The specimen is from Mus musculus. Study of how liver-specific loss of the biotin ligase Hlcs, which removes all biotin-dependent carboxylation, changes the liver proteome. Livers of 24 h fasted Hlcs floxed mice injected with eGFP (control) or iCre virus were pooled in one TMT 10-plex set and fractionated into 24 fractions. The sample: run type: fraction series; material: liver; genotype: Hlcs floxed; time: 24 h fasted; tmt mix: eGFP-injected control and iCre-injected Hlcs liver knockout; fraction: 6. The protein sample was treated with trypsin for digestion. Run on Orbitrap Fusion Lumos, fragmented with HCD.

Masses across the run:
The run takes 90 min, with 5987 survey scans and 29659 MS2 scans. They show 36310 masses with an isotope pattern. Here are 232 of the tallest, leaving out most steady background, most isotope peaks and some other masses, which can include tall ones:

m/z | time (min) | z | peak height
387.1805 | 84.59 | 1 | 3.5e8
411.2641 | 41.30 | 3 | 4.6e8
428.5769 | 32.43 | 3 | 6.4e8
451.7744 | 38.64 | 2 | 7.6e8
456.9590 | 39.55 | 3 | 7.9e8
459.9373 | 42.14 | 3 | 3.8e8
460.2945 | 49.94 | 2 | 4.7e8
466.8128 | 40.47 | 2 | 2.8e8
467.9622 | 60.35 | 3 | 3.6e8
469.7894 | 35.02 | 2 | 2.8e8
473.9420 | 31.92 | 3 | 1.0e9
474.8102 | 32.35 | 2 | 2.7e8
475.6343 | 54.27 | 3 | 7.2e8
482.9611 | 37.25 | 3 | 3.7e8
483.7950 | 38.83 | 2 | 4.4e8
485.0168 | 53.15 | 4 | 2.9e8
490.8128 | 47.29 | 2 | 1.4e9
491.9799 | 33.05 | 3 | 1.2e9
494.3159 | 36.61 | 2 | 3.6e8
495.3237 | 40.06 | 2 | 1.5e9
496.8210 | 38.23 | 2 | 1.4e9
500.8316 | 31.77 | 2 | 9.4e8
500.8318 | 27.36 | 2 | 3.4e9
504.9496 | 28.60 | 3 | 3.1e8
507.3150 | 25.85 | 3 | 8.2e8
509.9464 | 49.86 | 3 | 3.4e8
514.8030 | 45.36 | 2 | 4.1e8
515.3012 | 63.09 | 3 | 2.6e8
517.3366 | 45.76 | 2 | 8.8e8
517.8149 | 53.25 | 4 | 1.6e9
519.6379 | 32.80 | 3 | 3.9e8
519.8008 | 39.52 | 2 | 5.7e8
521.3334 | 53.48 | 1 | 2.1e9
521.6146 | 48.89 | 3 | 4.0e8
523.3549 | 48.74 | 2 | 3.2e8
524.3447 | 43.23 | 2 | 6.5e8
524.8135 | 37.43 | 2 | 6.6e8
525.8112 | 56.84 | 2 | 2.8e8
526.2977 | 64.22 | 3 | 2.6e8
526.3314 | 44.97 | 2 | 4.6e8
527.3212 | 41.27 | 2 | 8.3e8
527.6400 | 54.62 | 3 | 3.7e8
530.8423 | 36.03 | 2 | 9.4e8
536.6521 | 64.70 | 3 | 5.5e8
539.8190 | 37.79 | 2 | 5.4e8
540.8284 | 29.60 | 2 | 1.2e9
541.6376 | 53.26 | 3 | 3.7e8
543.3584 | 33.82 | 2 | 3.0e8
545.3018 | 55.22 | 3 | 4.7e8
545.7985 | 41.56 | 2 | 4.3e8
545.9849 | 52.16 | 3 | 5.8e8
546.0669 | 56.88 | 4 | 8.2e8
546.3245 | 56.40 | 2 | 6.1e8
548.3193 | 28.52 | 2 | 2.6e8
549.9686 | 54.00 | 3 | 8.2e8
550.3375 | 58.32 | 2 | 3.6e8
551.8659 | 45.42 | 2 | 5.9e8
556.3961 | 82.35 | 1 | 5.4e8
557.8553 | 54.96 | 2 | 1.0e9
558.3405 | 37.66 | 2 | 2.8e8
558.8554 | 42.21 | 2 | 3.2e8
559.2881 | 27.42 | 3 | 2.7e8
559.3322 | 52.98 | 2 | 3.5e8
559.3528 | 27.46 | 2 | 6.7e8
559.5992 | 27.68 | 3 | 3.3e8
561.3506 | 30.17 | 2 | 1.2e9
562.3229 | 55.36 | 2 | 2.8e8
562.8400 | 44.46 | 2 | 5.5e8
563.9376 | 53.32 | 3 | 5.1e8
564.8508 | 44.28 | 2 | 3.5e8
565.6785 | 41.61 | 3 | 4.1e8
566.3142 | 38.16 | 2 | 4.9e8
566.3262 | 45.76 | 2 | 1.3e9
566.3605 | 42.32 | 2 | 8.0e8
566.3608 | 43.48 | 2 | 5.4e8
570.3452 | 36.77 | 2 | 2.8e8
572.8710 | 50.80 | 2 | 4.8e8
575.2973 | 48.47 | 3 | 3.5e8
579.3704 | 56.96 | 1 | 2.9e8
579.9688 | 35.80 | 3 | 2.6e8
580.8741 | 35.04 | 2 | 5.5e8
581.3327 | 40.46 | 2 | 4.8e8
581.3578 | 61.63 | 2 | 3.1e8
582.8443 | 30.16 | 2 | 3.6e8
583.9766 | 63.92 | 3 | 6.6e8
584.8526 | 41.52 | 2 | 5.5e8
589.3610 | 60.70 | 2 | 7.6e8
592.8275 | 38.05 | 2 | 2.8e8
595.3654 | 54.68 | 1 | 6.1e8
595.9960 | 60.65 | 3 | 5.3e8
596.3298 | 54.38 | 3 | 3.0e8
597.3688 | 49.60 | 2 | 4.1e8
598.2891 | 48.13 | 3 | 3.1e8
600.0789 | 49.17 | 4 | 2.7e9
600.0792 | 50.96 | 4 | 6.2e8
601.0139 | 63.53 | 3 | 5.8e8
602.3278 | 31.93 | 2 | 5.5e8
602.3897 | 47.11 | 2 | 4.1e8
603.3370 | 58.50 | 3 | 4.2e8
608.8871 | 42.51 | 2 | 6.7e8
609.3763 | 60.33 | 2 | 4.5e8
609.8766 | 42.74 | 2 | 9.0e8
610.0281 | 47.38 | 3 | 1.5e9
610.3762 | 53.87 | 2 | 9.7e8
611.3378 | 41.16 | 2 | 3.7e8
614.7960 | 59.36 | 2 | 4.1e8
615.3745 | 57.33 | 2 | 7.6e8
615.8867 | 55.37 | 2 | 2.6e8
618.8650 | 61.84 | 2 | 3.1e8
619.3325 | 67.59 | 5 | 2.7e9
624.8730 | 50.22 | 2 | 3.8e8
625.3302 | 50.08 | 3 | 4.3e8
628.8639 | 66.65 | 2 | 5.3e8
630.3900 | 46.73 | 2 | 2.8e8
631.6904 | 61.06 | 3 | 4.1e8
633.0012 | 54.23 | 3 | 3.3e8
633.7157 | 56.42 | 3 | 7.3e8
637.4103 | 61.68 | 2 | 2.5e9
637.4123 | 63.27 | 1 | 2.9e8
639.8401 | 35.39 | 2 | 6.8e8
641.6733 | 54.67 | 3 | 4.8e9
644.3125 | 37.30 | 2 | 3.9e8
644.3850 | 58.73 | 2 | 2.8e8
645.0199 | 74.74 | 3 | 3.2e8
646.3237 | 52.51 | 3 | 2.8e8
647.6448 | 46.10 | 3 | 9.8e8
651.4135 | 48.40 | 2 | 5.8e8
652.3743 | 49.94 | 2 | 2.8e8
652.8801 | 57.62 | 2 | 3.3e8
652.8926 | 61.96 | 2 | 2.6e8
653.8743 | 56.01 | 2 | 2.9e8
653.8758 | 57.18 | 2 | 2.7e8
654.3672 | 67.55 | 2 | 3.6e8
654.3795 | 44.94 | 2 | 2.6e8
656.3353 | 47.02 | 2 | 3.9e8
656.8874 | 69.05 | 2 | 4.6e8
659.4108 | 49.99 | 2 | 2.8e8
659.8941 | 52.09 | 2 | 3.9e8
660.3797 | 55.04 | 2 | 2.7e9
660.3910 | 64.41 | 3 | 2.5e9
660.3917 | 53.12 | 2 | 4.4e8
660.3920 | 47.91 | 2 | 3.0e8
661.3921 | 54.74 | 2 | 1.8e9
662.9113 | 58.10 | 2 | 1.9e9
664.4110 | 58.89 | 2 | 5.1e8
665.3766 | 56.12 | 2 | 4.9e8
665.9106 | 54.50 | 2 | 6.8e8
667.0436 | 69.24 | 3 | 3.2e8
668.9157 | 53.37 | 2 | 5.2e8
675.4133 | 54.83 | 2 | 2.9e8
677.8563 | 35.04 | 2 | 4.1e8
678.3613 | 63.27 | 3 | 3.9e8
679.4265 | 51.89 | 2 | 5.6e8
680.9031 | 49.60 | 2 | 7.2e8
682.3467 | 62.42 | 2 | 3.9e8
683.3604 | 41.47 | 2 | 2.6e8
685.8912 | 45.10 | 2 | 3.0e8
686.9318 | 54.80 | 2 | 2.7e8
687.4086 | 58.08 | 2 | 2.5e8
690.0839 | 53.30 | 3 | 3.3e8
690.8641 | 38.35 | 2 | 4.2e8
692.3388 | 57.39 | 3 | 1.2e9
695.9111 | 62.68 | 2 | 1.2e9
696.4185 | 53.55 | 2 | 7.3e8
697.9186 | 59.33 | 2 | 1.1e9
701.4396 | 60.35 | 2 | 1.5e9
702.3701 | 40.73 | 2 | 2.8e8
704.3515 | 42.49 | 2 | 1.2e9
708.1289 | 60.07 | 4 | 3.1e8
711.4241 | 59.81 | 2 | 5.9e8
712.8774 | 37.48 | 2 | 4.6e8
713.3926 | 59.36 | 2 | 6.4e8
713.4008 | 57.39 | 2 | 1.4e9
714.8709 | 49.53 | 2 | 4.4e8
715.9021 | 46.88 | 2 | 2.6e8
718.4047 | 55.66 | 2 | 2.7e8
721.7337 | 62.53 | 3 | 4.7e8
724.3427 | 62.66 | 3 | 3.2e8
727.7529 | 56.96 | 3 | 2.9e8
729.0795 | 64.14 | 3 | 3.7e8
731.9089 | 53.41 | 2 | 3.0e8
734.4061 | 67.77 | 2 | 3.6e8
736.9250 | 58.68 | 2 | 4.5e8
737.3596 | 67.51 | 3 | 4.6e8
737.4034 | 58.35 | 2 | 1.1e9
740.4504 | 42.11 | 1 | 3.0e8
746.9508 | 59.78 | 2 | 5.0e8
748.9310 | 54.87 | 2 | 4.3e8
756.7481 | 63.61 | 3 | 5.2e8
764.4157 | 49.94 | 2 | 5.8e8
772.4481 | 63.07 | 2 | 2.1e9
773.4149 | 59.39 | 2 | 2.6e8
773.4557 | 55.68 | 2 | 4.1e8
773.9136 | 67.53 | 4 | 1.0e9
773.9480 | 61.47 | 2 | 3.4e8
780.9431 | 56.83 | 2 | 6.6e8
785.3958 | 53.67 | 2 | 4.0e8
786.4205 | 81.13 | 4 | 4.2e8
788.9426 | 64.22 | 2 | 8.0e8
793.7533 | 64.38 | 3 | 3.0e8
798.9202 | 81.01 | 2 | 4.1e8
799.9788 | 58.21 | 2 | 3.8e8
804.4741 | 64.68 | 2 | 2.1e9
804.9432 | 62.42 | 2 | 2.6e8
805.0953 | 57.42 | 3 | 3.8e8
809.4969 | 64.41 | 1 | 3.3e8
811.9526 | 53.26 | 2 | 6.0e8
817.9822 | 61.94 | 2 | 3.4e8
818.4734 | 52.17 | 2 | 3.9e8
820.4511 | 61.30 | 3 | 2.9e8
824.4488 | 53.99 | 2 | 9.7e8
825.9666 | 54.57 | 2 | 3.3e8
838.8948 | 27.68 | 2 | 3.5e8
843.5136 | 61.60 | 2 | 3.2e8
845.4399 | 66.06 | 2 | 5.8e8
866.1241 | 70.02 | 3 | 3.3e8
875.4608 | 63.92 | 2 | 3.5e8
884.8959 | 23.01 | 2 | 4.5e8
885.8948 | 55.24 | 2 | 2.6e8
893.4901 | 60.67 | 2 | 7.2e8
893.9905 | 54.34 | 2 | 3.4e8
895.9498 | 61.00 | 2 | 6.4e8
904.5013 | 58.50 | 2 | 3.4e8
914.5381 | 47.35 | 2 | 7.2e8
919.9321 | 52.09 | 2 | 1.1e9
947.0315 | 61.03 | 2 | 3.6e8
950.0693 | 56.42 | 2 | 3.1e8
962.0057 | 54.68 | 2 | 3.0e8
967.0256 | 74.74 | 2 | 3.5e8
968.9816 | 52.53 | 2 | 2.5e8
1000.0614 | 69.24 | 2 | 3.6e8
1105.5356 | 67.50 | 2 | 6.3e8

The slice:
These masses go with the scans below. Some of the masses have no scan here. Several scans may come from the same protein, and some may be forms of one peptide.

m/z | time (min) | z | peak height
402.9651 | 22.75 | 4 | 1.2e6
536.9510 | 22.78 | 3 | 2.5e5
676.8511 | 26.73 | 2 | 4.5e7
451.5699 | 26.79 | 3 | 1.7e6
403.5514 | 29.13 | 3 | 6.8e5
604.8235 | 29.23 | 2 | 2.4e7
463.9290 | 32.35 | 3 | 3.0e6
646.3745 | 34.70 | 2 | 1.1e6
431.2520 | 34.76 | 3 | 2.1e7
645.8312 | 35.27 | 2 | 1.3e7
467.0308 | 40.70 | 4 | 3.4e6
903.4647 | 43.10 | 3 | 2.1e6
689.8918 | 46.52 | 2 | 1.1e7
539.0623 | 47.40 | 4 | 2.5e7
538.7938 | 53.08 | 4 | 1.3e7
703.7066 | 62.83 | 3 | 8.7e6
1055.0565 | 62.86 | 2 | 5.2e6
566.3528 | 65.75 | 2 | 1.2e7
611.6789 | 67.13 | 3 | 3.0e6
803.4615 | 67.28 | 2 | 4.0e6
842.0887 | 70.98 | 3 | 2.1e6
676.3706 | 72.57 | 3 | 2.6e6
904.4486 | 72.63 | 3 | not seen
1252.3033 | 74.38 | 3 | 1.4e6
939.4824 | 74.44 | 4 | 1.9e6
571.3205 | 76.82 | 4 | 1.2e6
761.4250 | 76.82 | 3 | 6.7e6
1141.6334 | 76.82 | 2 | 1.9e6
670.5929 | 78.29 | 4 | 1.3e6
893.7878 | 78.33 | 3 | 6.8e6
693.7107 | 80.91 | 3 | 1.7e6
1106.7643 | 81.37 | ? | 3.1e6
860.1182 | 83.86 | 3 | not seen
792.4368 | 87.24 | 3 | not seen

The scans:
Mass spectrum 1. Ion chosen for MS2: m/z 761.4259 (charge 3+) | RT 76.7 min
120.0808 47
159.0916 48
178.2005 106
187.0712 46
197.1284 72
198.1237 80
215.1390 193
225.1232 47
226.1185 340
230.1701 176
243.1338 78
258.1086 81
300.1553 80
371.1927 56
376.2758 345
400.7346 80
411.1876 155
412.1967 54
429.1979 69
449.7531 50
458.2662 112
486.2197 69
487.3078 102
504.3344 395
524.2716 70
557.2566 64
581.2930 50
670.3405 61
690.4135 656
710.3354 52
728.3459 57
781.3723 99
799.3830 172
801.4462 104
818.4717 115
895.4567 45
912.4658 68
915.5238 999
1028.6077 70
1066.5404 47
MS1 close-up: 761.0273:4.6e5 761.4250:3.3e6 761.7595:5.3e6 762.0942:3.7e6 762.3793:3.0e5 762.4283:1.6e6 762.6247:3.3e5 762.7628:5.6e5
Labelled peaks: 159.0916: imm W, 187.0712: internal AD, 198.1237: internal PQ-CO, 215.1390: a2+, 225.1232: b2-H2O+, 226.1185: internal PQ, 230.1701: tag ion, 243.1338: b2+, 258.1086: internal GEA, 300.1553: internal IAD, 371.1927: internal LGEA, 376.2758: y1+, 411.1876: b4-H2O+, 412.1967: internal PQW, 429.1979: b4+, 449.7531: y5-NH3++, 458.2662: y5++, 487.3078: y2-NH3+, 504.3344: y2+, 524.2716: b5-H2O+, 581.2930: b6-H2O+, 690.4135: y3+, 710.3354: b7-H2O+, 728.3459: b7+, 781.3723: b8-H2O+, 799.3830: b8+, 801.4462: y4-NH3+, 818.4717: y4+, 912.4658: b9+, 915.5238: y5+, 1028.6077: y6+, 1066.5404: b11-H2O+
Interpretation: EIADLGEALATAVIPQWQK[TMT6plex]
Confidence: 99%

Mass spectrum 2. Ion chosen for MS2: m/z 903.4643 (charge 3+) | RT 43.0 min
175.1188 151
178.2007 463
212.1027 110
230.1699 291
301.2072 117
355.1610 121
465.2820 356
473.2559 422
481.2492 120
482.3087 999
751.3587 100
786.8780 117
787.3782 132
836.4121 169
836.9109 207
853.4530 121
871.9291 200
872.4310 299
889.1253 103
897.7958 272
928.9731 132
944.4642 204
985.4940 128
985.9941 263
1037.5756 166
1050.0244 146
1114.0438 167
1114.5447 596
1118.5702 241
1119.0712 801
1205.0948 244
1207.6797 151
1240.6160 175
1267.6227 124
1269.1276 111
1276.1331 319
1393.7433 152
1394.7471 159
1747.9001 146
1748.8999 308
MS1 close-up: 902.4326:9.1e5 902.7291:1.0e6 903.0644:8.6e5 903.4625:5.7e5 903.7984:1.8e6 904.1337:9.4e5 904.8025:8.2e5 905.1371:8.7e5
Labelled peaks: 175.1188: y1+, 230.1699: tag ion, 301.2072: b1+, 355.1610: internal PQE, 465.2820: y4-NH3+, 473.2559: b3+, 481.2492: b8++, 482.3087: y4+, 751.3587: b13++, 786.8780: b14++, 787.3782: b7-H2O+, 836.4121: b15++, 836.9109: b15++ 13C, 853.4530: y7+, 871.9291: b16++, 872.4310: b16++ 13C, 897.7958: precursor-NH3+++, 944.4642: b8-NH3+, 985.4940: b18++, 985.9941: b18++ 13C, 1037.5756: y9+, 1114.0438: b20++, 1118.5702: y21++, 1207.6797: y11+, 1393.7433: y13+, 1394.7471: y13+ 13C, 1747.9001: y16+
Interpretation: [TMT6plex]-AGDTGSSRPQEGEAVALNQEPPIR
Confidence: 99%

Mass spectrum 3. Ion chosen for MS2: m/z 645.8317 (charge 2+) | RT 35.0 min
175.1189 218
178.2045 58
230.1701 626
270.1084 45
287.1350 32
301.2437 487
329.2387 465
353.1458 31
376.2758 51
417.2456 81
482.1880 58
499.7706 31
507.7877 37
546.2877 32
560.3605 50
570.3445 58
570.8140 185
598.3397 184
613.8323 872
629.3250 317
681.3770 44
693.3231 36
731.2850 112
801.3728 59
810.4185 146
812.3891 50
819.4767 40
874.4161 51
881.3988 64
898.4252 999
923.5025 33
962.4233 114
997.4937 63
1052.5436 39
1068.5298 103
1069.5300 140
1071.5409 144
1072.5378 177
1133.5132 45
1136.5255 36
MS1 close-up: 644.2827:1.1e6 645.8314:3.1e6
Labelled peaks: 175.1189: y1+, 230.1701: tag ion, 270.1084: internal PGD, 287.1350: y2-NH3+, 301.2437: a1+, 329.2387: b1+, 417.2456: y3+, 546.2877: y4+, 570.3445: a4+, 598.3397: b4+, 613.8323: precursor-CH4SO++, 629.3250: y5-CH4SO+, 681.3770: b5-CH4SO+, 693.3231: y5+, 801.3728: y7-CH4SO+, 810.4185: b6-CH4SO+, 874.4161: b6+, 898.4252: y8-CH4SO+, 923.5025: b7-CH4SO+, 962.4233: y8+, 1052.5436: b8-CH4SO+
Interpretation: [TMT6plex]-VPGDM[Oxidation]EIER
Confidence: 99%

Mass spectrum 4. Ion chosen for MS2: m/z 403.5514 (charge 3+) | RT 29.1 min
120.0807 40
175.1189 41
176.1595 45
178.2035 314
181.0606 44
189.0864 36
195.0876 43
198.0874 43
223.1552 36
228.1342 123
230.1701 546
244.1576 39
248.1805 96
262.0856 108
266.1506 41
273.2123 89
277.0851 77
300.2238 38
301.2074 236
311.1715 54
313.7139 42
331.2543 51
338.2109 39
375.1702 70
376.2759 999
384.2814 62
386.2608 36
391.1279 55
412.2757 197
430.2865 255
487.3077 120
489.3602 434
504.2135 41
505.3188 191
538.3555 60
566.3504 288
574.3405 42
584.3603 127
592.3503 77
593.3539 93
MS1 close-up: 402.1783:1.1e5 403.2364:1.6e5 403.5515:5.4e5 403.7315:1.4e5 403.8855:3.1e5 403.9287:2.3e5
Labelled peaks: 228.1342: b2+, 230.1701: tag ion, 244.1576: y2-H2O++, 311.1715: b3-CH4SO+, 375.1702: b3+, 376.2759: y1+, 391.1279: internal NM[Oxidation]E, 487.3077: y2-H2O+, 504.2135: b4+, 505.3188: y2+, 574.3405: y3-H2O+, 592.3503: y3+
Interpretation: LNM[Oxidation]ELSEK[TMT6plex]
Confidence: 99%

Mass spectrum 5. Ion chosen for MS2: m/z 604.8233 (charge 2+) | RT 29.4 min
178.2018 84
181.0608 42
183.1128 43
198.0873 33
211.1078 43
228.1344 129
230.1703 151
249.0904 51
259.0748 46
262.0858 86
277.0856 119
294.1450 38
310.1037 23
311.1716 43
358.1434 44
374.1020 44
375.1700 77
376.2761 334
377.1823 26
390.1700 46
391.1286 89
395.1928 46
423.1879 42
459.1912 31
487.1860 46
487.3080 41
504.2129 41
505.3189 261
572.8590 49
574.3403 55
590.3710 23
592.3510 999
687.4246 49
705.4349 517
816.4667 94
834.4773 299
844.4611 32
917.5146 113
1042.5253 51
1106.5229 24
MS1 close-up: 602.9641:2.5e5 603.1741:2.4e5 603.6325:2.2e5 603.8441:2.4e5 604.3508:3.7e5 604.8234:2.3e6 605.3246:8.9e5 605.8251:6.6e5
Same neutral mass as scan 4, in a different charge state and at about the same time. The peaks in common include that scan's b2+, b3+, b4+, y1+, y2+ and y3+.
Labelled peaks: 211.1078: b2-NH3+, 228.1344: b2+, 230.1703: tag ion, 249.0904: internal M[Oxidation]E-CO, 259.0748: internal M[Oxidation]E-H2O, 262.0858: internal NM[Oxidation], 277.0856: internal M[Oxidation]E, 311.1716: b3-CH4SO+, 358.1434: b3-NH3+, 375.1700: b3+, 376.2761: y1+, 390.1700: internal M[Oxidation]EL, 391.1286: internal NM[Oxidation]E, 487.1860: b4-NH3+, 487.3080: y2-H2O+, 504.2129: b4+, 505.3189: y2+, 574.3403: y3-H2O+, 592.3510: y3+, 687.4246: y4-H2O+, 705.4349: y4+, 816.4667: y5-H2O+, 834.4773: y5+, 917.5146: y6-CH4SO+
Interpretation: LNM[Oxidation]ELSEK[TMT6plex]
Confidence: 99%

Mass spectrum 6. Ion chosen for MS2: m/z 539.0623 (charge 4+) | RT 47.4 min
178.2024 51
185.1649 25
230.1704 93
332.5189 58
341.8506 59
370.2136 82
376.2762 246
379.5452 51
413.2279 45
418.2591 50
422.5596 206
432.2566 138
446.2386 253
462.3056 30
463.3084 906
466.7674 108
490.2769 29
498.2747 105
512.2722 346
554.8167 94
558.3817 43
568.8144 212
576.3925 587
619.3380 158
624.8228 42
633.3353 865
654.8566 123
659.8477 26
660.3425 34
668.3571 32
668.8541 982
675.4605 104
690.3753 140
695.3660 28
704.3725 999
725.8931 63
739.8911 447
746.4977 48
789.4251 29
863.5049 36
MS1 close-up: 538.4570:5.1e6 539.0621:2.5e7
Labelled peaks: 230.1704: tag ion, 341.8506: b7+++, 376.2762: y1+, 379.5452: b8+++, 422.5596: b9+++, 432.2566: b6++, 446.2386: b10+++, 463.3084: y2+, 512.2722: b7++, 558.3817: y3-H2O+, 568.8144: b8++, 576.3925: y3+, 624.8228: b9-NH3++, 633.3353: b9++, 659.8477: b10-H2O++, 660.3425: b10-NH3++, 668.8541: b10++, 675.4605: y4+, 695.3660: b11-H2O++, 704.3725: b11++, 739.8911: b12++, 746.4977: y5+, 789.4251: b13++, 863.5049: b6+
Interpretation: [TMT6plex]-SRPVGHC[Carbamidomethyl]LEAAAVLSK[TMT6plex]
Confidence: 99%

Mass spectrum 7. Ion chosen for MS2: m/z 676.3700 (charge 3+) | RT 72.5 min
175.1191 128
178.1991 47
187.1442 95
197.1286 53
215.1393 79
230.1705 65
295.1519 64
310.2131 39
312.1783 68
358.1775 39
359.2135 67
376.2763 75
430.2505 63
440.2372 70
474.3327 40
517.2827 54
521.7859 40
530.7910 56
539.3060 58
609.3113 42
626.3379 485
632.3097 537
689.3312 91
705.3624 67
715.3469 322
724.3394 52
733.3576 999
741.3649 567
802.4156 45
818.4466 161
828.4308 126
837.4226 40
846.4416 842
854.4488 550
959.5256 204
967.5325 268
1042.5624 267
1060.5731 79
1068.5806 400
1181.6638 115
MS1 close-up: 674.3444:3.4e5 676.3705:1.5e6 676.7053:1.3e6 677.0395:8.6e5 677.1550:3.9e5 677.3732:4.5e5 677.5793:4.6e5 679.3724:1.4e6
Labelled peaks: 175.1191: y1+, 187.1442: internal TL-CO, 197.1286: internal TL-H2O, 215.1393: internal TL, 230.1705: tag ion, 295.1519: y2-NH3+, 312.1783: y2+, 359.2135: b1+, 430.2505: b2+, 440.2372: y3+, 517.2827: b3+, 539.3060: y4+, 609.3113: y5-NH3+, 626.3379: y5+, 632.3097: b4+, 705.3624: a5+, 715.3469: b5-H2O+, 724.3394: y6-NH3+, 733.3576: b5+, 741.3649: y6+, 818.4466: a6+, 828.4308: b6-H2O+, 837.4226: y7-NH3+, 846.4416: b6+, 854.4488: y7+, 959.5256: b7+, 967.5325: y8+, 1042.5624: b8-H2O+, 1060.5731: b8+, 1068.5806: y9+, 1181.6638: y10+
Interpretation: [TMT6plex]-EASDTLLTLLDSVQHR
Confidence: 99%

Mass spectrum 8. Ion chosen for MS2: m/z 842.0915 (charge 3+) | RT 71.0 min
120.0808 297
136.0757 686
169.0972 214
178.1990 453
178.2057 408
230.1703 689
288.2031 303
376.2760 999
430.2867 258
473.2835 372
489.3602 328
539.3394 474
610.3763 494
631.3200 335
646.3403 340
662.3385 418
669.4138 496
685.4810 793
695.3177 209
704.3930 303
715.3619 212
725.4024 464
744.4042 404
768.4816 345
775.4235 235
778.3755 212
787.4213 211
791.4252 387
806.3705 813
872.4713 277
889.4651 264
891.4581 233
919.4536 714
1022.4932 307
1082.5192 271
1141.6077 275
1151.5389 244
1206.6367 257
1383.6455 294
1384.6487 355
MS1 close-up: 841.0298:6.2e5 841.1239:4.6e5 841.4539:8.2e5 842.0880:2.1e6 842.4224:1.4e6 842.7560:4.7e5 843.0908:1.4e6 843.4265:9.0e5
Labelled peaks: 120.0808: imm F, 136.0757: imm Y, 169.0972: internal PA, 230.1703: tag ion, 376.2760: y1+, 539.3394: y2+, 610.3763: y3+, 646.3403: b3+, 725.4024: y4+, 778.3755: a4+, 806.3705: b4+, 872.4713: y5+, 891.4581: a5+, 919.4536: b5+, 1082.5192: b6+, 1141.6077: y8+, 1151.5389: b7-H2O+, 1383.6455: b9+, 1384.6487: b9+ 13C
Interpretation: [TMT6plex]-WTEC[Carbamidomethyl]LYSVDPATFDAYK[TMT6plex]
Confidence: 98%

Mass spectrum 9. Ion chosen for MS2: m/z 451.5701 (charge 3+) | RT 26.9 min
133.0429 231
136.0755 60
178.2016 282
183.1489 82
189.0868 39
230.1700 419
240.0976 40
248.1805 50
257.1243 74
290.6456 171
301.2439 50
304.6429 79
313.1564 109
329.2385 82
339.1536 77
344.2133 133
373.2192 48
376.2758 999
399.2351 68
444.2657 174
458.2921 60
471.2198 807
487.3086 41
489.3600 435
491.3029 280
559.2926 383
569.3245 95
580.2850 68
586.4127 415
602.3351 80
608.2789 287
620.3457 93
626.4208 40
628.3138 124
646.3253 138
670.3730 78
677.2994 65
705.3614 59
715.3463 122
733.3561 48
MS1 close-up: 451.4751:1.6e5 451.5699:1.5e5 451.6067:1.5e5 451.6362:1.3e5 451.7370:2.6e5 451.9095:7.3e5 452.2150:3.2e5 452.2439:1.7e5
Labelled peaks: 230.1700: tag ion, 301.2439: a1+, 329.2385: b1+, 376.2758: y1+, 444.2657: b2+, 491.3029: y2+, 559.2926: b3+, 602.3351: y3-H2O+, 620.3457: y3+, 628.3138: b4-H2O+, 646.3253: b4+, 705.3614: a5+, 715.3463: b5-H2O+, 733.3561: b5+
Interpretation: [TMT6plex]-VDDSSEDK[TMT6plex]
Confidence: 99%

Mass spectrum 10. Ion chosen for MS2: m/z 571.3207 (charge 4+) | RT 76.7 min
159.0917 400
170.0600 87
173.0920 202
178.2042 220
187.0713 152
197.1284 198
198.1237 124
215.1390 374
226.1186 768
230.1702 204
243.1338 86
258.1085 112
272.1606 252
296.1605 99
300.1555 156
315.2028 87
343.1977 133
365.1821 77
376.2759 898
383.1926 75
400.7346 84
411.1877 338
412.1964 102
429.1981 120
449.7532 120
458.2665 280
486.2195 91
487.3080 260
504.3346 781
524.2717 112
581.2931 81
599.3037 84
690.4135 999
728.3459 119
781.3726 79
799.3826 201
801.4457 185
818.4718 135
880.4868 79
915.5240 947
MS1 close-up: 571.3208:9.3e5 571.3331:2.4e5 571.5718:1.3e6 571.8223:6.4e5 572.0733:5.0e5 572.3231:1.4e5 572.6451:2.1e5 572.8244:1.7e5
Same neutral mass as scan 1, at another charge and at about the same time. The peaks in common include that scan's b7+, b8+, y1+, y2+, y3+, y4+, y5+ and y5++.
Labelled peaks: 159.0917: imm W, 173.0920: internal AT, 187.0713: internal AD, 198.1237: internal PQ-CO, 215.1390: a2+, 226.1186: internal PQ, 230.1702: tag ion, 243.1338: b2+, 258.1085: internal GEA, 272.1606: internal TAV, 296.1605: b3-H2O+, 300.1555: internal IAD, 343.1977: internal ATAV, 376.2759: y1+, 411.1877: b4-H2O+, 412.1964: internal PQW, 429.1981: b4+, 449.7532: y5-NH3++, 458.2665: y5++, 487.3080: y2-NH3+, 504.3346: y2+, 524.2717: b5-H2O+, 581.2931: b6-H2O+, 599.3037: b6+, 690.4135: y3+, 728.3459: b7+, 781.3726: b8-H2O+, 799.3826: b8+, 801.4457: y4-NH3+, 818.4718: y4+, 915.5240: y5+
Interpretation: EIADLGEALATAVIPQWQK[TMT6plex]
Confidence: 99%

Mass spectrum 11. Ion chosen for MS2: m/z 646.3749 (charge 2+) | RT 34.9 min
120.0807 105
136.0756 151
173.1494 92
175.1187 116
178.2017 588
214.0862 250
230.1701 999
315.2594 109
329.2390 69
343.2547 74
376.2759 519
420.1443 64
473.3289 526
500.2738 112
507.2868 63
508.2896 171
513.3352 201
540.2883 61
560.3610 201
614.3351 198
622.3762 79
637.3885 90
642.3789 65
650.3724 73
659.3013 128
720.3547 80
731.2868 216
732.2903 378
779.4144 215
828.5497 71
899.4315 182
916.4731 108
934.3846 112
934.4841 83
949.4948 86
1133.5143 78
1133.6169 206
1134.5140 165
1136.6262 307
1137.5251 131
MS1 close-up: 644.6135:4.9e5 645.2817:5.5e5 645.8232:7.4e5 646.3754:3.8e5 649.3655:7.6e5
Labelled peaks: 136.0756: imm Y, 230.1701: tag ion, 315.2594: a1+, 343.2547: b1+, 376.2759: y1+, 513.3352: y2+, 622.3762: a4+, 642.3789: y3+, 650.3724: b4+, 779.4144: b5+, 916.4731: b6+, 949.4948: y6+
Interpretation: [TMT6plex]-LGSYEHK[TMT6plex]
Confidence: 98%

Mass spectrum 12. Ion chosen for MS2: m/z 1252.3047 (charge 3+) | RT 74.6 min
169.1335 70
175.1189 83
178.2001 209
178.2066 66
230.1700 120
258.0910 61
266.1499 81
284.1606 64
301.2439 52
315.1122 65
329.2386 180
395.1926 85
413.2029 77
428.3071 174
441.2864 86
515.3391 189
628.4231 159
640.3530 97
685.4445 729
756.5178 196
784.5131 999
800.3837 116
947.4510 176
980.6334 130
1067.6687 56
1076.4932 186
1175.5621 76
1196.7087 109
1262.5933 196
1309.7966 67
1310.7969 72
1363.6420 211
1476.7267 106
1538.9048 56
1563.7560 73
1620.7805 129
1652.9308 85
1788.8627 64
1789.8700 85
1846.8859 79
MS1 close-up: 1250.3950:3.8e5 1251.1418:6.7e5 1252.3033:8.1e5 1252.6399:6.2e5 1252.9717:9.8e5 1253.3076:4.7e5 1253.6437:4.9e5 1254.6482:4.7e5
Labelled peaks: 175.1189: y1+, 230.1700: tag ion, 258.0910: internal PC[Carbamidomethyl], 266.1499: internal PVS-H2O, 284.1606: internal PVS, 301.2439: a1+, 315.1122: internal PC[Carbamidomethyl]G, 329.2386: b1+, 413.2029: internal PVSE, 428.3071: b2+, 515.3391: b3+, 628.4231: b4+, 640.3530: y6+, 685.4445: b5+, 756.5178: a6+, 784.5131: b6+, 800.3837: y7+, 947.4510: y8+, 980.6334: b8+, 1067.6687: b9+, 1076.4932: y9+, 1175.5621: y10+, 1196.7087: b10+, 1262.5933: y11+, 1309.7966: b11+, 1310.7969: b11+ 13C, 1363.6420: y12+, 1476.7267: y13+, 1563.7560: y14+, 1620.7805: y15+, 1652.9308: b14+, 1788.8627: y17+, 1789.8700: y17+ 13C
Interpretation: [TMT6plex]-VVSIGVPVSELLDDPC[Carbamidomethyl]GPAGSLTSVEFC[Carbamidomethyl]GGTHLR
Confidence: 99%

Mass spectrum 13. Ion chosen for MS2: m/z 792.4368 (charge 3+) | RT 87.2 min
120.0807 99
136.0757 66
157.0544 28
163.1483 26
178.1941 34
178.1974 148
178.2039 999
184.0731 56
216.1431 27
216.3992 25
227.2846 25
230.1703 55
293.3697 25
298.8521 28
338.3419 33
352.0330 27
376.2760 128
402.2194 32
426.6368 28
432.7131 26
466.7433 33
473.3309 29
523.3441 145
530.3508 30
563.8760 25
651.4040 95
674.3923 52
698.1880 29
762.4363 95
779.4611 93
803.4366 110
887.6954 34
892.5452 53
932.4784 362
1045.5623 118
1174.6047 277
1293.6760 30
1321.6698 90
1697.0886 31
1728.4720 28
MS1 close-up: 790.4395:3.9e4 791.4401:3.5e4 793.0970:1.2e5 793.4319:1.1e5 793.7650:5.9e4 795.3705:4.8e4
Labelled peaks: none made
Interpretation: unidentified
Some peaks fit a peptide that may have been co-isolated: [TMT6plex]-ITTEEEIEFYIQQFK[TMT6plex], 3+, precursor 792.76. Ions: 376.2760: y1+, 523.3441: y2+, 651.4040: y3+, 674.3923: b4+, 779.4611: y4+, 803.4366: b5+, 892.5452: y5+, 932.4784: b6+, 1045.5623: b7+, 1174.6047: b8+, 1321.6698: b9+

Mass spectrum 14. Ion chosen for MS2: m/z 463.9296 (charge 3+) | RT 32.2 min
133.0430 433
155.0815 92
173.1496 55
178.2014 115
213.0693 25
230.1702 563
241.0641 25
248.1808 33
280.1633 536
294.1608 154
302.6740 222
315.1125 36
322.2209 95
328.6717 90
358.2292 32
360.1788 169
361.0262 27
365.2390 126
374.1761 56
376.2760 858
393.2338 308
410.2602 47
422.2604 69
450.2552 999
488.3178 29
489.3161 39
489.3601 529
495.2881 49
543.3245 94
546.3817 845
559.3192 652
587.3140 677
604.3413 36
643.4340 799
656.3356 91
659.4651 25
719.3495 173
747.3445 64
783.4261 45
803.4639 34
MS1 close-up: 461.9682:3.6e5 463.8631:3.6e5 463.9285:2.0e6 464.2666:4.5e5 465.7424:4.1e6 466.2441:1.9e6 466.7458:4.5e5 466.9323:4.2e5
Labelled peaks: 133.0430: imm C(cam), 155.0815: internal PG, 230.1702: tag ion, 294.1608: b3++, 315.1125: internal C[Carbamidomethyl]PG, 322.2209: y4++, 365.2390: a1+, 374.1761: b4++, 376.2760: y1+, 393.2338: b1+, 422.2604: a2+, 450.2552: b2+, 489.3601: y2+, 546.3817: y3+, 559.3192: a3+, 587.3140: b3+, 643.4340: y4+, 719.3495: a4+, 747.3445: b4+, 803.4639: y5+
Interpretation: [TMT6plex]-YGHC[Carbamidomethyl]PGLK[TMT6plex]
Confidence: 99%

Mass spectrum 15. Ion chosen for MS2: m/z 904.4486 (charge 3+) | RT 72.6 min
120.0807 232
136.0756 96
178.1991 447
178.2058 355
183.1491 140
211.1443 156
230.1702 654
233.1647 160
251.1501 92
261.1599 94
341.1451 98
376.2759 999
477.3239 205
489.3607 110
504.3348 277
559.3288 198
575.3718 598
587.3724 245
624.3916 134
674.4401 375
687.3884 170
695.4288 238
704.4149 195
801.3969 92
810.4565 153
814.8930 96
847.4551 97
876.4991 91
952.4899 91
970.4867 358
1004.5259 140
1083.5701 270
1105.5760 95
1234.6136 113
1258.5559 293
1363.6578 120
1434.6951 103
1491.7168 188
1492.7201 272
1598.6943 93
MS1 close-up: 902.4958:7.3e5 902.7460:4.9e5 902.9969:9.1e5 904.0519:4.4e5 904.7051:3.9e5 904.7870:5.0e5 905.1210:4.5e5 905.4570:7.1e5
Labelled peaks: 120.0807: imm F, 230.1702: tag ion, 251.1501: internal HL, 376.2759: y1+, 477.3239: y2+, 559.3288: b3+, 624.3916: y3+, 687.3884: b4+, 695.4288: y4+, 810.4565: y5+, 814.8930: b12++, 970.4867: y6+, 1004.5259: b6+, 1083.5701: y7+, 1105.5760: b7+, 1234.6136: b8+, 1363.6578: b9+, 1434.6951: b10+, 1491.7168: b11+, 1492.7201: b11+ 13C
Interpretation: [TMT6plex]-SLEQW[Dioxidation]VTEEAGHLC[Carbamidomethyl]DAFTK[TMT6plex]
Confidence: 90%

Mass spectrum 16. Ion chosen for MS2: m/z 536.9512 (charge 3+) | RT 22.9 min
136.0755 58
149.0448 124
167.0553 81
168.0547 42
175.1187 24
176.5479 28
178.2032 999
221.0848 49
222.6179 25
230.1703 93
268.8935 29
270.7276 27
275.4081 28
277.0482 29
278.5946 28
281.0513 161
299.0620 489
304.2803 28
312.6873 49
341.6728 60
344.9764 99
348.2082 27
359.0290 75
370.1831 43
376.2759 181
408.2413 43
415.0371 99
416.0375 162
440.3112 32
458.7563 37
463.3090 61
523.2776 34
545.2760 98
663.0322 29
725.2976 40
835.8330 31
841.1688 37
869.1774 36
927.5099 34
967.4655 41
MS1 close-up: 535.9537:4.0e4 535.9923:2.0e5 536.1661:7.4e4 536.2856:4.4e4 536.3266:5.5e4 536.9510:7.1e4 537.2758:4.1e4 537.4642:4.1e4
Labelled peaks: 230.1703: tag ion, 312.6873: y3-H2O++, 341.6728: b4++, 370.1831: b5++, 376.2759: y1+, 545.2760: b3+, 927.5099: y6+, 967.4655: b7+
Interpretation: [TMT6plex]-EGEHGLDEHK[TMT6plex]
Confidence: 90%

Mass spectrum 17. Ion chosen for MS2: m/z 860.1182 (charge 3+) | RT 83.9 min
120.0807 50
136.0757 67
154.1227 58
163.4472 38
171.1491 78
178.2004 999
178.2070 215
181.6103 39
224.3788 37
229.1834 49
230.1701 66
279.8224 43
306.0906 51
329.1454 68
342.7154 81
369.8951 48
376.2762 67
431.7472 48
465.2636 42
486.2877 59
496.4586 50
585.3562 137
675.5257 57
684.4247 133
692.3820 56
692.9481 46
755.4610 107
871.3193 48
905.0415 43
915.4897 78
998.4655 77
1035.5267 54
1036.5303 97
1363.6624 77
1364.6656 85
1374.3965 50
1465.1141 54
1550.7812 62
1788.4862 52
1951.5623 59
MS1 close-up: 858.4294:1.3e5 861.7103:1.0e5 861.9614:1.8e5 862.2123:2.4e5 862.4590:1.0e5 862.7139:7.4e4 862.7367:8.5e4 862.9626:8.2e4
Labelled peaks: 120.0807: imm F, 230.1701: tag ion, 486.2877: b3+, 585.3562: b4+, 684.4247: b5+, 755.4610: b6+, 915.4897: b7+, 1035.5267: y8+, 1036.5303: y8+ 13C, 1363.6624: y11+, 1364.6656: y11+ 13C
Interpretation: [TMT6plex]-GAQVVAC[Carbamidomethyl]LSVNDVFVIEEWGR isolated at M+1
Confidence: 90%

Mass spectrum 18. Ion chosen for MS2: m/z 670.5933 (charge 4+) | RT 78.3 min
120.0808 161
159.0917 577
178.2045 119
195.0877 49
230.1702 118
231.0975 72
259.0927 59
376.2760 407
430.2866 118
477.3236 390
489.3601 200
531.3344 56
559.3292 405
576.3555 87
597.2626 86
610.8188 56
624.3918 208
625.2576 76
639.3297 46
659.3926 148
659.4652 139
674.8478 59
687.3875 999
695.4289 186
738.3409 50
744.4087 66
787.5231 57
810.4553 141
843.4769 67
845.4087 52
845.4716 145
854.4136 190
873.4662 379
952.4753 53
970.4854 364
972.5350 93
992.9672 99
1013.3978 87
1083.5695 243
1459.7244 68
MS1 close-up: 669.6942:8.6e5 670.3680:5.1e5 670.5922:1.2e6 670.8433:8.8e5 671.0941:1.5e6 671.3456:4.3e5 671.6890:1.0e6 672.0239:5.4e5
Against scan 15, the neutral mass is about 31.98 Da lighter. The peaks in common include scan 15's b4+, y1+, y2+, y3+, y4+, y5+, y6+ and y7+. Shifted by that mass: scan 15's b6+ to 972.5350, b11+ to 1459.7244.
Labelled peaks: 120.0808: imm F, 159.0917: imm W, 195.0877: internal GH, 230.1702: tag ion, 231.0975: internal TE, 259.0927: internal EE, 376.2760: y1+, 430.2866: b2+, 477.3236: y2+, 531.3344: a3+, 559.3292: b3+, 610.8188: y8++, 624.3918: y3+, 639.3297: y9++, 659.3926: a4+, 674.8478: y10++, 687.3875: b4+, 695.4289: y4+, 810.4553: y5+, 845.4087: y13-H2O++, 845.4716: a5+, 854.4136: y13++, 873.4662: b5+, 952.4753: y6-H2O+, 970.4854: y6+, 972.5350: b6+, 992.9672: b15++, 1083.5695: y7+, 1459.7244: b11+
Interpretation: [TMT6plex]-SLEQWVTEEAGHLC[Carbamidomethyl]DAFTK[TMT6plex]
Confidence: 99%

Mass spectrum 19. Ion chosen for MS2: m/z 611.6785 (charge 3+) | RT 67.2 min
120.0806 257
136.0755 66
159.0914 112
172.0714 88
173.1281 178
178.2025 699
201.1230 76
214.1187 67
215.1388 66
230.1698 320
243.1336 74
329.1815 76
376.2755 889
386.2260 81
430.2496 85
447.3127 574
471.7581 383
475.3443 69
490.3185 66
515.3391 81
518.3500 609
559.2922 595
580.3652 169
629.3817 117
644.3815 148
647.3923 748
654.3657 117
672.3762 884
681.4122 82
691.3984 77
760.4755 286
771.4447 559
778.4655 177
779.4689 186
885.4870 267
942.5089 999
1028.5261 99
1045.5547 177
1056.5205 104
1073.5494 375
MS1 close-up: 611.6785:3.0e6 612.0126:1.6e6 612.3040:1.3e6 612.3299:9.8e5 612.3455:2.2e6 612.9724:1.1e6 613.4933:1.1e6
Labelled peaks: 172.0714: internal NG, 214.1187: internal VN, 215.1388: internal EI-CO, 230.1698: tag ion, 243.1336: internal EI, 376.2755: y1+, 430.2496: b2+, 447.3127: y2+, 518.3500: y3+, 559.2922: b3+, 629.3817: y4-H2O+, 644.3815: a4+, 647.3923: y4+, 654.3657: b4-H2O+, 672.3762: b4+, 760.4755: y5+, 771.4447: b5+, 885.4870: b6+, 942.5089: b7+, 1045.5547: y8-NH3+, 1056.5205: b8-NH3+, 1073.5494: b8+
Interpretation: [TMT6plex]-AEEIVNGMIEAAK[TMT6plex]
Confidence: 99%

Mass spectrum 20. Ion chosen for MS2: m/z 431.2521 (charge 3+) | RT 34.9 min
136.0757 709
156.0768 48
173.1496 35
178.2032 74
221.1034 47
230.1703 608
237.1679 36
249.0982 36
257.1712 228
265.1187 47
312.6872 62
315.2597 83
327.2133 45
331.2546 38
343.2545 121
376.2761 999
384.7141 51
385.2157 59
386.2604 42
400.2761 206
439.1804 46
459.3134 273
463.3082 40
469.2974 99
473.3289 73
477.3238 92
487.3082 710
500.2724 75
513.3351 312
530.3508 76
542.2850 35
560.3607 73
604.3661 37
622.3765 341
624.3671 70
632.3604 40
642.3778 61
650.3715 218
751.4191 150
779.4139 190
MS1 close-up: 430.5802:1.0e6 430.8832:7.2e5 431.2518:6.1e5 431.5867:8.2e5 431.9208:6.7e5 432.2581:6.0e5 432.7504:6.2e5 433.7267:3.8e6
The same neutral mass as scan 11, in a different charge state and at about the same time. Recurring here: that scan's b1+, b4+, b5+, y1+, y2+ and y3+.
Labelled peaks: 136.0757: imm Y, 230.1703: tag ion, 257.1712: y2++, 312.6872: y3-H2O++, 315.2597: a1+, 343.2545: b1+, 376.2761: y1+, 400.2761: b2+, 459.3134: a3+, 469.2974: b3-H2O+, 487.3082: b3+, 513.3351: y2+, 622.3765: a4+, 624.3671: y3-H2O+, 632.3604: b4-H2O+, 642.3778: y3+, 650.3715: b4+, 751.4191: a5+, 779.4139: b5+
Interpretation: [TMT6plex]-LGSYEHK[TMT6plex]
Confidence: 99%

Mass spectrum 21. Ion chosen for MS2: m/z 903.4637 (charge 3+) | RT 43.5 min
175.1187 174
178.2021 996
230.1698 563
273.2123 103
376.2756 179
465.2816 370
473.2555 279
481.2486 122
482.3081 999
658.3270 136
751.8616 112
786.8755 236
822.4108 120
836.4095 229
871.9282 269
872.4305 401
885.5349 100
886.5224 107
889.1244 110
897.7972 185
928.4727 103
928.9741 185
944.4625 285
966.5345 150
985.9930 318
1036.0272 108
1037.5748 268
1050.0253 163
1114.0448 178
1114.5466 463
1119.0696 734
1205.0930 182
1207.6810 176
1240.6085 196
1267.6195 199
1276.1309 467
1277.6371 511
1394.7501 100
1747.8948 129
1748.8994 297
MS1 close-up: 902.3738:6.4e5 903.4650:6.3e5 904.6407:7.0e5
The same precursor as scan 2 and at about the same time. Shared peaks include scan 2's b15++, b16++, b20++, y1+, y4+, y9+, y11+ and y16+.
Labelled peaks: 175.1187: y1+, 230.1698: tag ion, 273.2123: a1+, 465.2816: y4-NH3+, 473.2555: b3+, 481.2486: b8++, 482.3081: y4+, 658.3270: b11++, 786.8755: b14++, 836.4095: b15++, 871.9282: b16++, 872.4305: b16++ 13C, 897.7972: precursor-NH3+++, 928.4727: b17++, 928.9741: b17++ 13C, 944.4625: b8-NH3+, 966.5345: y8+, 1037.5748: y9+, 1114.0448: b20++, 1114.5466: b20++ 13C, 1207.6810: y11+, 1747.8948: y16+
Interpretation: [TMT6plex]-AGDTGSSRPQEGEAVALNQEPPIR
Confidence: 90%

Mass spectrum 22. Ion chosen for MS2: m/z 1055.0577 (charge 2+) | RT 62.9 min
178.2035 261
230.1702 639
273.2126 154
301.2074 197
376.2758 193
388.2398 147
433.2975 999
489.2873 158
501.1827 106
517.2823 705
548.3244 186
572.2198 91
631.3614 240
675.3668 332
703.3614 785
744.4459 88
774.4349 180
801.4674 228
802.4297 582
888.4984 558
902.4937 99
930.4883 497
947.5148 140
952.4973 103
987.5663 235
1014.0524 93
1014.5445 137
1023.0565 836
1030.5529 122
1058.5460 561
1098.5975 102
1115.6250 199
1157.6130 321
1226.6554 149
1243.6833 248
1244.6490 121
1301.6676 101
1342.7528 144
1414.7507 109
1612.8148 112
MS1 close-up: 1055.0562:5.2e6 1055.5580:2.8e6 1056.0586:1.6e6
Labelled peaks: 230.1702: tag ion, 273.2126: a1+, 301.2074: b1+, 376.2758: y1+, 388.2398: b2+, 433.2975: y2+, 489.2873: a3+, 517.2823: b3+, 548.3244: y3+, 631.3614: y4-CH4SO+, 675.3668: a4+, 703.3614: b4+, 744.4459: y5-CH4SO+, 774.4349: a5+, 801.4674: y6-CH4SO+, 802.4297: b5+, 888.4984: y7-CH4SO+, 902.4937: a6+, 930.4883: b6+, 952.4973: y7+, 987.5663: y8-CH4SO+, 1023.0565: precursor-CH4SO++, 1030.5529: a7+, 1058.5460: b7+, 1115.6250: y9-CH4SO+, 1157.6130: b8+, 1243.6833: y10-CH4SO+, 1244.6490: b9+, 1301.6676: b10+, 1342.7528: y11-CH4SO+, 1414.7507: b11+, 1612.8148: b13-CH4SO+
Interpretation: [TMT6plex]-ASEWVQQVSGLM[Oxidation]DGK[TMT6plex]
Confidence: 99%

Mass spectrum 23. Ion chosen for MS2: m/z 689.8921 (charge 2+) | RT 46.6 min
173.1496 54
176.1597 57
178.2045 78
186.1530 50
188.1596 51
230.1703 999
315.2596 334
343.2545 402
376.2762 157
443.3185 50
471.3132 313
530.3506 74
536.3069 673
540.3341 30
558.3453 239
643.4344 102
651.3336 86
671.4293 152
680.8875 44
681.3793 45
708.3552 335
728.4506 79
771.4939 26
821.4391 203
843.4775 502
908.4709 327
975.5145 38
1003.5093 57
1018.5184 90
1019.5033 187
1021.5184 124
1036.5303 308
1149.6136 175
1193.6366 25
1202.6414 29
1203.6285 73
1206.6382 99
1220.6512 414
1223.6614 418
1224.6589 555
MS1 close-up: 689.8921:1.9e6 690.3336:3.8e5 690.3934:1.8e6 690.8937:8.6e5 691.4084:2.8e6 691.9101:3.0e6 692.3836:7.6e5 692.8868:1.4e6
Labelled peaks: 230.1703: tag ion, 315.2596: a1+, 343.2545: b1+, 376.2762: y1+, 443.3185: a2+, 471.3132: b2+, 530.3506: a3+, 536.3069: y2+, 540.3341: b3-H2O+, 558.3453: b3+, 643.4344: a4+, 651.3336: y3+, 671.4293: b4+, 680.8875: precursor-H2O++, 681.3793: precursor-NH3++, 708.3552: y4+, 728.4506: b5+, 821.4391: y5+, 843.4775: b6+, 908.4709: y6+, 975.5145: a7+, 1003.5093: b7+, 1018.5184: y7-H2O+, 1019.5033: y7-NH3+, 1036.5303: y7+
Interpretation: [TMT6plex]-IQSLGDC[Carbamidomethyl]K[TMT6plex]
Confidence: 99%

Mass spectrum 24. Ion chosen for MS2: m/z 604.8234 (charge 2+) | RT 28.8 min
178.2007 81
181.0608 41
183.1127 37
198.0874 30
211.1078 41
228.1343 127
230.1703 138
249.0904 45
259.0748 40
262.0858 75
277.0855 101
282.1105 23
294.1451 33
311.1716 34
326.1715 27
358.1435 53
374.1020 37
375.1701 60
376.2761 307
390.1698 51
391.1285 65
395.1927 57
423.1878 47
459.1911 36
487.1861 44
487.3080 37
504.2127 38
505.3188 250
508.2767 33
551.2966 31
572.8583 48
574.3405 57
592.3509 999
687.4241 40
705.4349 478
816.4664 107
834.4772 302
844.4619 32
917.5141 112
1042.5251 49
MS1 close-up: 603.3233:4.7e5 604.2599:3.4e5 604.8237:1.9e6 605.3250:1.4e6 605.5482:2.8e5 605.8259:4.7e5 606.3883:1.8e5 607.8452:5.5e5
Same neutral mass as scan 4, at another charge and at about the same time. Shared peaks include scan 4's b2+, b3+, b4+, y1+, y2+ and y3+.
Labelled peaks: 211.1078: b2-NH3+, 228.1343: b2+, 230.1703: tag ion, 249.0904: internal M[Oxidation]E-CO, 259.0748: internal M[Oxidation]E-H2O, 262.0858: internal NM[Oxidation], 277.0855: internal M[Oxidation]E, 311.1716: b3-CH4SO+, 358.1435: b3-NH3+, 375.1701: b3+, 376.2761: y1+, 390.1698: internal M[Oxidation]EL, 391.1285: internal NM[Oxidation]E, 487.1861: b4-NH3+, 487.3080: y2-H2O+, 504.2127: b4+, 505.3188: y2+, 574.3405: y3-H2O+, 592.3509: y3+, 687.4241: y4-H2O+, 705.4349: y4+, 816.4664: y5-H2O+, 834.4772: y5+, 917.5141: y6-CH4SO+
Interpretation: LNM[Oxidation]ELSEK[TMT6plex]
Confidence: 99%

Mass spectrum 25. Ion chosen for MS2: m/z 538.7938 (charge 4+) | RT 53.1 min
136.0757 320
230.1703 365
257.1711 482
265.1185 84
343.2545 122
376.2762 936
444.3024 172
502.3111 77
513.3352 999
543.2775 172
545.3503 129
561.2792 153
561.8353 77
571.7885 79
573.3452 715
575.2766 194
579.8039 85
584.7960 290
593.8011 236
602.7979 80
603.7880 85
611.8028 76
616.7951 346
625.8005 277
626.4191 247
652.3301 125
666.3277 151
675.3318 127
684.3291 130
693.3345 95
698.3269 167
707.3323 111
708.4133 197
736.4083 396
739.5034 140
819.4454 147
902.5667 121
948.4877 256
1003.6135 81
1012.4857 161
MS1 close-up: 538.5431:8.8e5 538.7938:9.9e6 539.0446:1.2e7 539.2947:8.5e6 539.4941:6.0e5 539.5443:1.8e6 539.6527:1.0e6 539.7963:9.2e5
Labelled peaks: 136.0757: imm Y, 230.1703: tag ion, 257.1711: y2++, 265.1185: internal TY, 343.2545: b1+, 376.2762: y1+, 444.3024: b2+, 502.3111: y6++, 513.3352: y2+, 545.3503: a3+, 561.8353: y7-H2O++, 573.3452: b3+, 575.2766: b7++, 616.7951: b8-H2O++, 625.8005: b8++, 626.4191: y3+, 698.3269: b9-H2O++, 707.3323: b9++, 708.4133: a4+, 736.4083: b4+, 739.5034: y4+, 819.4454: b5-CH4SO+, 902.5667: y5+, 948.4877: b6-CH4SO+, 1003.6135: y6+, 1012.4857: b6+
Interpretation: [TMT6plex]-LTEYM[Oxidation]EHTYLIHK[TMT6plex]
Confidence: 99%

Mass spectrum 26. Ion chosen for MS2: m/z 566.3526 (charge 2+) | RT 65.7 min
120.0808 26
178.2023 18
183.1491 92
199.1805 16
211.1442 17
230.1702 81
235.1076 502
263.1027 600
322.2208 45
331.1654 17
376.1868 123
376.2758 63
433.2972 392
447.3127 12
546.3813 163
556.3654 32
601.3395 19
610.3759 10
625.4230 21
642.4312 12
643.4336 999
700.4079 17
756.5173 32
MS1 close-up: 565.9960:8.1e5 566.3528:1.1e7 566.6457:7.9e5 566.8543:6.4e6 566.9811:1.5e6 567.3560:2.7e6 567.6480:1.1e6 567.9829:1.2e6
Labelled peaks: 120.0808: imm F, 183.1491: internal IP-CO, 211.1442: internal IP, 230.1702: tag ion, 235.1076: a2+, 263.1027: b2+, 322.2208: y4++, 376.1868: b3+, 376.2758: y1+, 433.2972: y2+, 546.3813: y3+, 625.4230: y4-H2O+, 643.4336: y4+, 756.5173: y5+
Interpretation: DFLIPIGK[TMT6plex]
Confidence: 99%

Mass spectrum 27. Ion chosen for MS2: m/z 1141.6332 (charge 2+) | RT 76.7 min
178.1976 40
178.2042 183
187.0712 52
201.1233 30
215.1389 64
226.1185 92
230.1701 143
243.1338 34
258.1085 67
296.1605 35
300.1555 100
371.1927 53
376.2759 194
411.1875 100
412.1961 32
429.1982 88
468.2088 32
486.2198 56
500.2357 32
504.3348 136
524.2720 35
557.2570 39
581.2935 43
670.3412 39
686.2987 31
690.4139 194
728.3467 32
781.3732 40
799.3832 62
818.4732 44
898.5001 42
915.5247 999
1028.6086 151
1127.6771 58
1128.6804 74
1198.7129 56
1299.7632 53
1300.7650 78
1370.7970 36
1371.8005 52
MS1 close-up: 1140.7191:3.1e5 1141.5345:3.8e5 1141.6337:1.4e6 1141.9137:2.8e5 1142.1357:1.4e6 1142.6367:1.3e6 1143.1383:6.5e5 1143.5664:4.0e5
Same neutral mass as scan 10, in a different charge state and at about the same time. Shared peaks include scan 10's b4+, b7+, b8+, y1+, y2+, y3+, y4+ and y5+.
Labelled peaks: 187.0712: internal AD, 215.1389: a2+, 226.1185: internal PQ, 230.1701: tag ion, 243.1338: b2+, 258.1085: internal GEA, 296.1605: b3-H2O+, 300.1555: internal IAD, 371.1927: internal LGEA, 376.2759: y1+, 411.1875: b4-H2O+, 412.1961: internal PQW, 429.1982: b4+, 504.3348: y2+, 524.2720: b5-H2O+, 581.2935: b6-H2O+, 690.4139: y3+, 728.3467: b7+, 781.3732: b8-H2O+, 799.3832: b8+, 818.4732: y4+, 898.5001: y5-NH3+, 915.5247: y5+, 1028.6086: y6+, 1127.6771: y7+, 1128.6804: y7+ 13C, 1198.7129: y8+, 1299.7632: y9+, 1300.7650: y9+ 13C, 1370.7970: y10+, 1371.8005: y10+ 13C
Interpretation: EIADLGEALATAVIPQWQK[TMT6plex]
Confidence: 99%

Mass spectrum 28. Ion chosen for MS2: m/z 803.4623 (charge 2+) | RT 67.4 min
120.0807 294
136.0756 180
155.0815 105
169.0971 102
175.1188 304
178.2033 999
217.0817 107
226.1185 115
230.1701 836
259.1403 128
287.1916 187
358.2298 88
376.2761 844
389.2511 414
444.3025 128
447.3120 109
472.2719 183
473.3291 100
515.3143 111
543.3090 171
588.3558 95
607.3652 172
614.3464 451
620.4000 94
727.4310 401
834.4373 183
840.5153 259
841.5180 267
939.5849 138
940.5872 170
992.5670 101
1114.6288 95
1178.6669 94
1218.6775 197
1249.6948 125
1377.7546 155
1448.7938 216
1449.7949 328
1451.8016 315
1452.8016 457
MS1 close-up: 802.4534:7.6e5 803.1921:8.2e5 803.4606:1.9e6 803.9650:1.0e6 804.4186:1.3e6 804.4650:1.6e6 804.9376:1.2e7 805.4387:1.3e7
Labelled peaks: 136.0756: imm Y, 175.1188: y1+, 230.1701: tag ion, 259.1403: y2-NH3+, 287.1916: b1+, 358.2298: b2+, 389.2511: y3+, 472.2719: b3+, 515.3143: a4+, 543.3090: b4+, 614.3464: b5+, 727.4310: b6+, 840.5153: b7+, 841.5180: b7+ 13C, 939.5849: b8+
Interpretation: [TMT6plex]-GANAALLVYDITR
Confidence: 99%

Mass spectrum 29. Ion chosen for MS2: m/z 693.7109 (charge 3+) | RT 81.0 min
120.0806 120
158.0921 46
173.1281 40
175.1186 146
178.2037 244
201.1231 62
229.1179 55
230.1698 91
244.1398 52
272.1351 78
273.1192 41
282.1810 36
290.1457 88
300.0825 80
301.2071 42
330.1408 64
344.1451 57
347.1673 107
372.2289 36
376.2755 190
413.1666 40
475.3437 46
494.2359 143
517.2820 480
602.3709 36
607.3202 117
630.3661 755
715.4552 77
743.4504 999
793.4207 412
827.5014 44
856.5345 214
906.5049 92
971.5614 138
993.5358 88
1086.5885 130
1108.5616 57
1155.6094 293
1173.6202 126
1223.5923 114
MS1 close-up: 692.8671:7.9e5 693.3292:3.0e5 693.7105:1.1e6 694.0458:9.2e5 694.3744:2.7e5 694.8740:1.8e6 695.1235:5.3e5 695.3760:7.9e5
Labelled peaks: 120.0806: imm F, 158.0921: y1-NH3+, 173.1281: internal SL-CO, 175.1186: y1+, 201.1231: internal SL, 229.1179: internal DL, 230.1698: tag ion, 272.1351: y2-H2O+, 273.1192: y2-NH3+, 290.1457: y2+, 301.2071: b1+, 330.1408: y3-NH3+, 344.1451: internal LDD, 347.1673: y3+, 494.2359: y4+, 517.2820: b3+, 602.3709: a4+, 607.3202: y5+, 630.3661: b4+, 715.4552: a5+, 743.4504: b5+, 793.4207: y7+, 856.5345: b6+, 906.5049: y8+, 971.5614: b7+, 993.5358: y9+, 1086.5885: b8+, 1108.5616: y10+, 1155.6094: b9-H2O+, 1173.6202: b9+, 1223.5923: y11+
Interpretation: [TMT6plex]-ATDLLLDDSLVSLFGN[Deamidated]R
Confidence: 99%

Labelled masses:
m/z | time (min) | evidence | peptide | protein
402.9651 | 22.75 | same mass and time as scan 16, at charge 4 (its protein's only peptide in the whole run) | [TMT6plex]-EGEHGLDEHK[TMT6plex] | Relch (rests on one peptide)
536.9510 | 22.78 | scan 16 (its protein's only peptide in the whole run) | [TMT6plex]-EGEHGLDEHK[TMT6plex] | Relch (rests on one peptide)
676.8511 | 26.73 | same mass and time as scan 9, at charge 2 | [TMT6plex]-VDDSSEDK[TMT6plex] | Aars1
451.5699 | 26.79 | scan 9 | [TMT6plex]-VDDSSEDK[TMT6plex] | Aars1
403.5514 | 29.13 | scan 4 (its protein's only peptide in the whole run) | LNM[Oxidation]ELSEK[TMT6plex] | Erp29 (rests on one peptide)
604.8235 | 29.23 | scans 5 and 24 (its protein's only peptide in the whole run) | LNM[Oxidation]ELSEK[TMT6plex] | Erp29 (rests on one peptide)
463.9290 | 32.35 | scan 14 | [TMT6plex]-YGHC[Carbamidomethyl]PGLK[TMT6plex] | Pdhb
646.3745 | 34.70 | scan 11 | [TMT6plex]-LGSYEHK[TMT6plex] | Itih2
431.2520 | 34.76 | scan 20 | [TMT6plex]-LGSYEHK[TMT6plex] | Itih2
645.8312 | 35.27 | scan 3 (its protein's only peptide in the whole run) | [TMT6plex]-VPGDM[Oxidation]EIER | Cygb (rests on one peptide)
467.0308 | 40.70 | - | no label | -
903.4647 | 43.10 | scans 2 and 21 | [TMT6plex]-AGDTGSSRPQEGEAVALNQEPPIR | Rab17
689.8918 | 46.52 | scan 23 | [TMT6plex]-IQSLGDC[Carbamidomethyl]K[TMT6plex] | Aars1
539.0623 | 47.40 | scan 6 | [TMT6plex]-SRPVGHC[Carbamidomethyl]LEAAAVLSK[TMT6plex] | Pdhb
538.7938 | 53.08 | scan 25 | [TMT6plex]-LTEYM[Oxidation]EHTYLIHK[TMT6plex] | Osbpl1a
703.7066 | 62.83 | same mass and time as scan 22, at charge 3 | [TMT6plex]-ASEWVQQVSGLM[Oxidation]DGK[TMT6plex] | Aars1
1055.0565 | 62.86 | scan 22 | [TMT6plex]-ASEWVQQVSGLM[Oxidation]DGK[TMT6plex] | Aars1
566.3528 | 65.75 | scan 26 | DFLIPIGK[TMT6plex] | Pdhb
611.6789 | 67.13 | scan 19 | [TMT6plex]-AEEIVNGMIEAAK[TMT6plex] | Aars1
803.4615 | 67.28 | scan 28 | [TMT6plex]-GANAALLVYDITR | Rab17
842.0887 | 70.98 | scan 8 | [TMT6plex]-WTEC[Carbamidomethyl]LYSVDPATFDAYK[TMT6plex] | Osbpl1a
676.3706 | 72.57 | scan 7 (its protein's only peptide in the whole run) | [TMT6plex]-EASDTLLTLLDSVQHR | Gimd1 (rests on one peptide)
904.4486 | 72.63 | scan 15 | [TMT6plex]-SLEQW[Dioxidation]VTEEAGHLC[Carbamidomethyl]DAFTK[TMT6plex] | Cyp2d26
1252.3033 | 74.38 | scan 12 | [TMT6plex]-VVSIGVPVSELLDDPC[Carbamidomethyl]GPAGSLTSVEFC[Carbamidomethyl]GGTHLR | Aars1
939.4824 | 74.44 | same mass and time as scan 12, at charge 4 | [TMT6plex]-VVSIGVPVSELLDDPC[Carbamidomethyl]GPAGSLTSVEFC[Carbamidomethyl]GGTHLR | Aars1
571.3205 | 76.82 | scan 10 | EIADLGEALATAVIPQWQK[TMT6plex] | Aars1
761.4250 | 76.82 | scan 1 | EIADLGEALATAVIPQWQK[TMT6plex] | Aars1
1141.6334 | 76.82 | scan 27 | EIADLGEALATAVIPQWQK[TMT6plex] | Aars1
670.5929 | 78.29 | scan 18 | [TMT6plex]-SLEQWVTEEAGHLC[Carbamidomethyl]DAFTK[TMT6plex] | Cyp2d26
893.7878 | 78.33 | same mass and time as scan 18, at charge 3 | [TMT6plex]-SLEQWVTEEAGHLC[Carbamidomethyl]DAFTK[TMT6plex] | Cyp2d26
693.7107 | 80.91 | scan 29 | [TMT6plex]-ATDLLLDDSLVSLFGN[Deamidated]R | Prdx5
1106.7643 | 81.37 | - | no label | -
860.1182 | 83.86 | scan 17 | [TMT6plex]-GAQVVAC[Carbamidomethyl]LSVNDVFVIEEWGR isolated at M+1 | Prdx5
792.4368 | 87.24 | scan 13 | no label | -

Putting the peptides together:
- Scans 1, 9, 10, 12, 19, 22, 23 and 27: 6 peptides of Alanine--tRNA ligase, cytoplasmic (Aars1, Q8BGQ7). These scans cover residues 397-404, 551-558, 652-664, 696-729, 794-812 and 916-930 of its 968 residues.
- Scans 2, 21 and 28: 2 peptides of Ras-related protein Rab-17 (Rab17, P35292). These scans cover residues 90-102 and 184-207 of its 214 residues.
- Scans 6, 14 and 26: 3 peptides of Pyruvate dehydrogenase E1 component subunit beta, mitochondrial (Pdhb, Q9D051). These scans cover residues 166-173, 220-227 and 243-258 of its 359 residues.
- Scans 8 and 25: 2 peptides of Oxysterol-binding protein-related protein 1 (Osbpl1a, Q91XL9). These scans cover residues 580-592 and 775-791 of its 950 residues.
- Scans 17 and 29: 2 peptides of Peroxiredoxin-5, mitochondrial (Prdx5, P99029). These scans cover residues 115-135 and 156-172 of its 210 residues.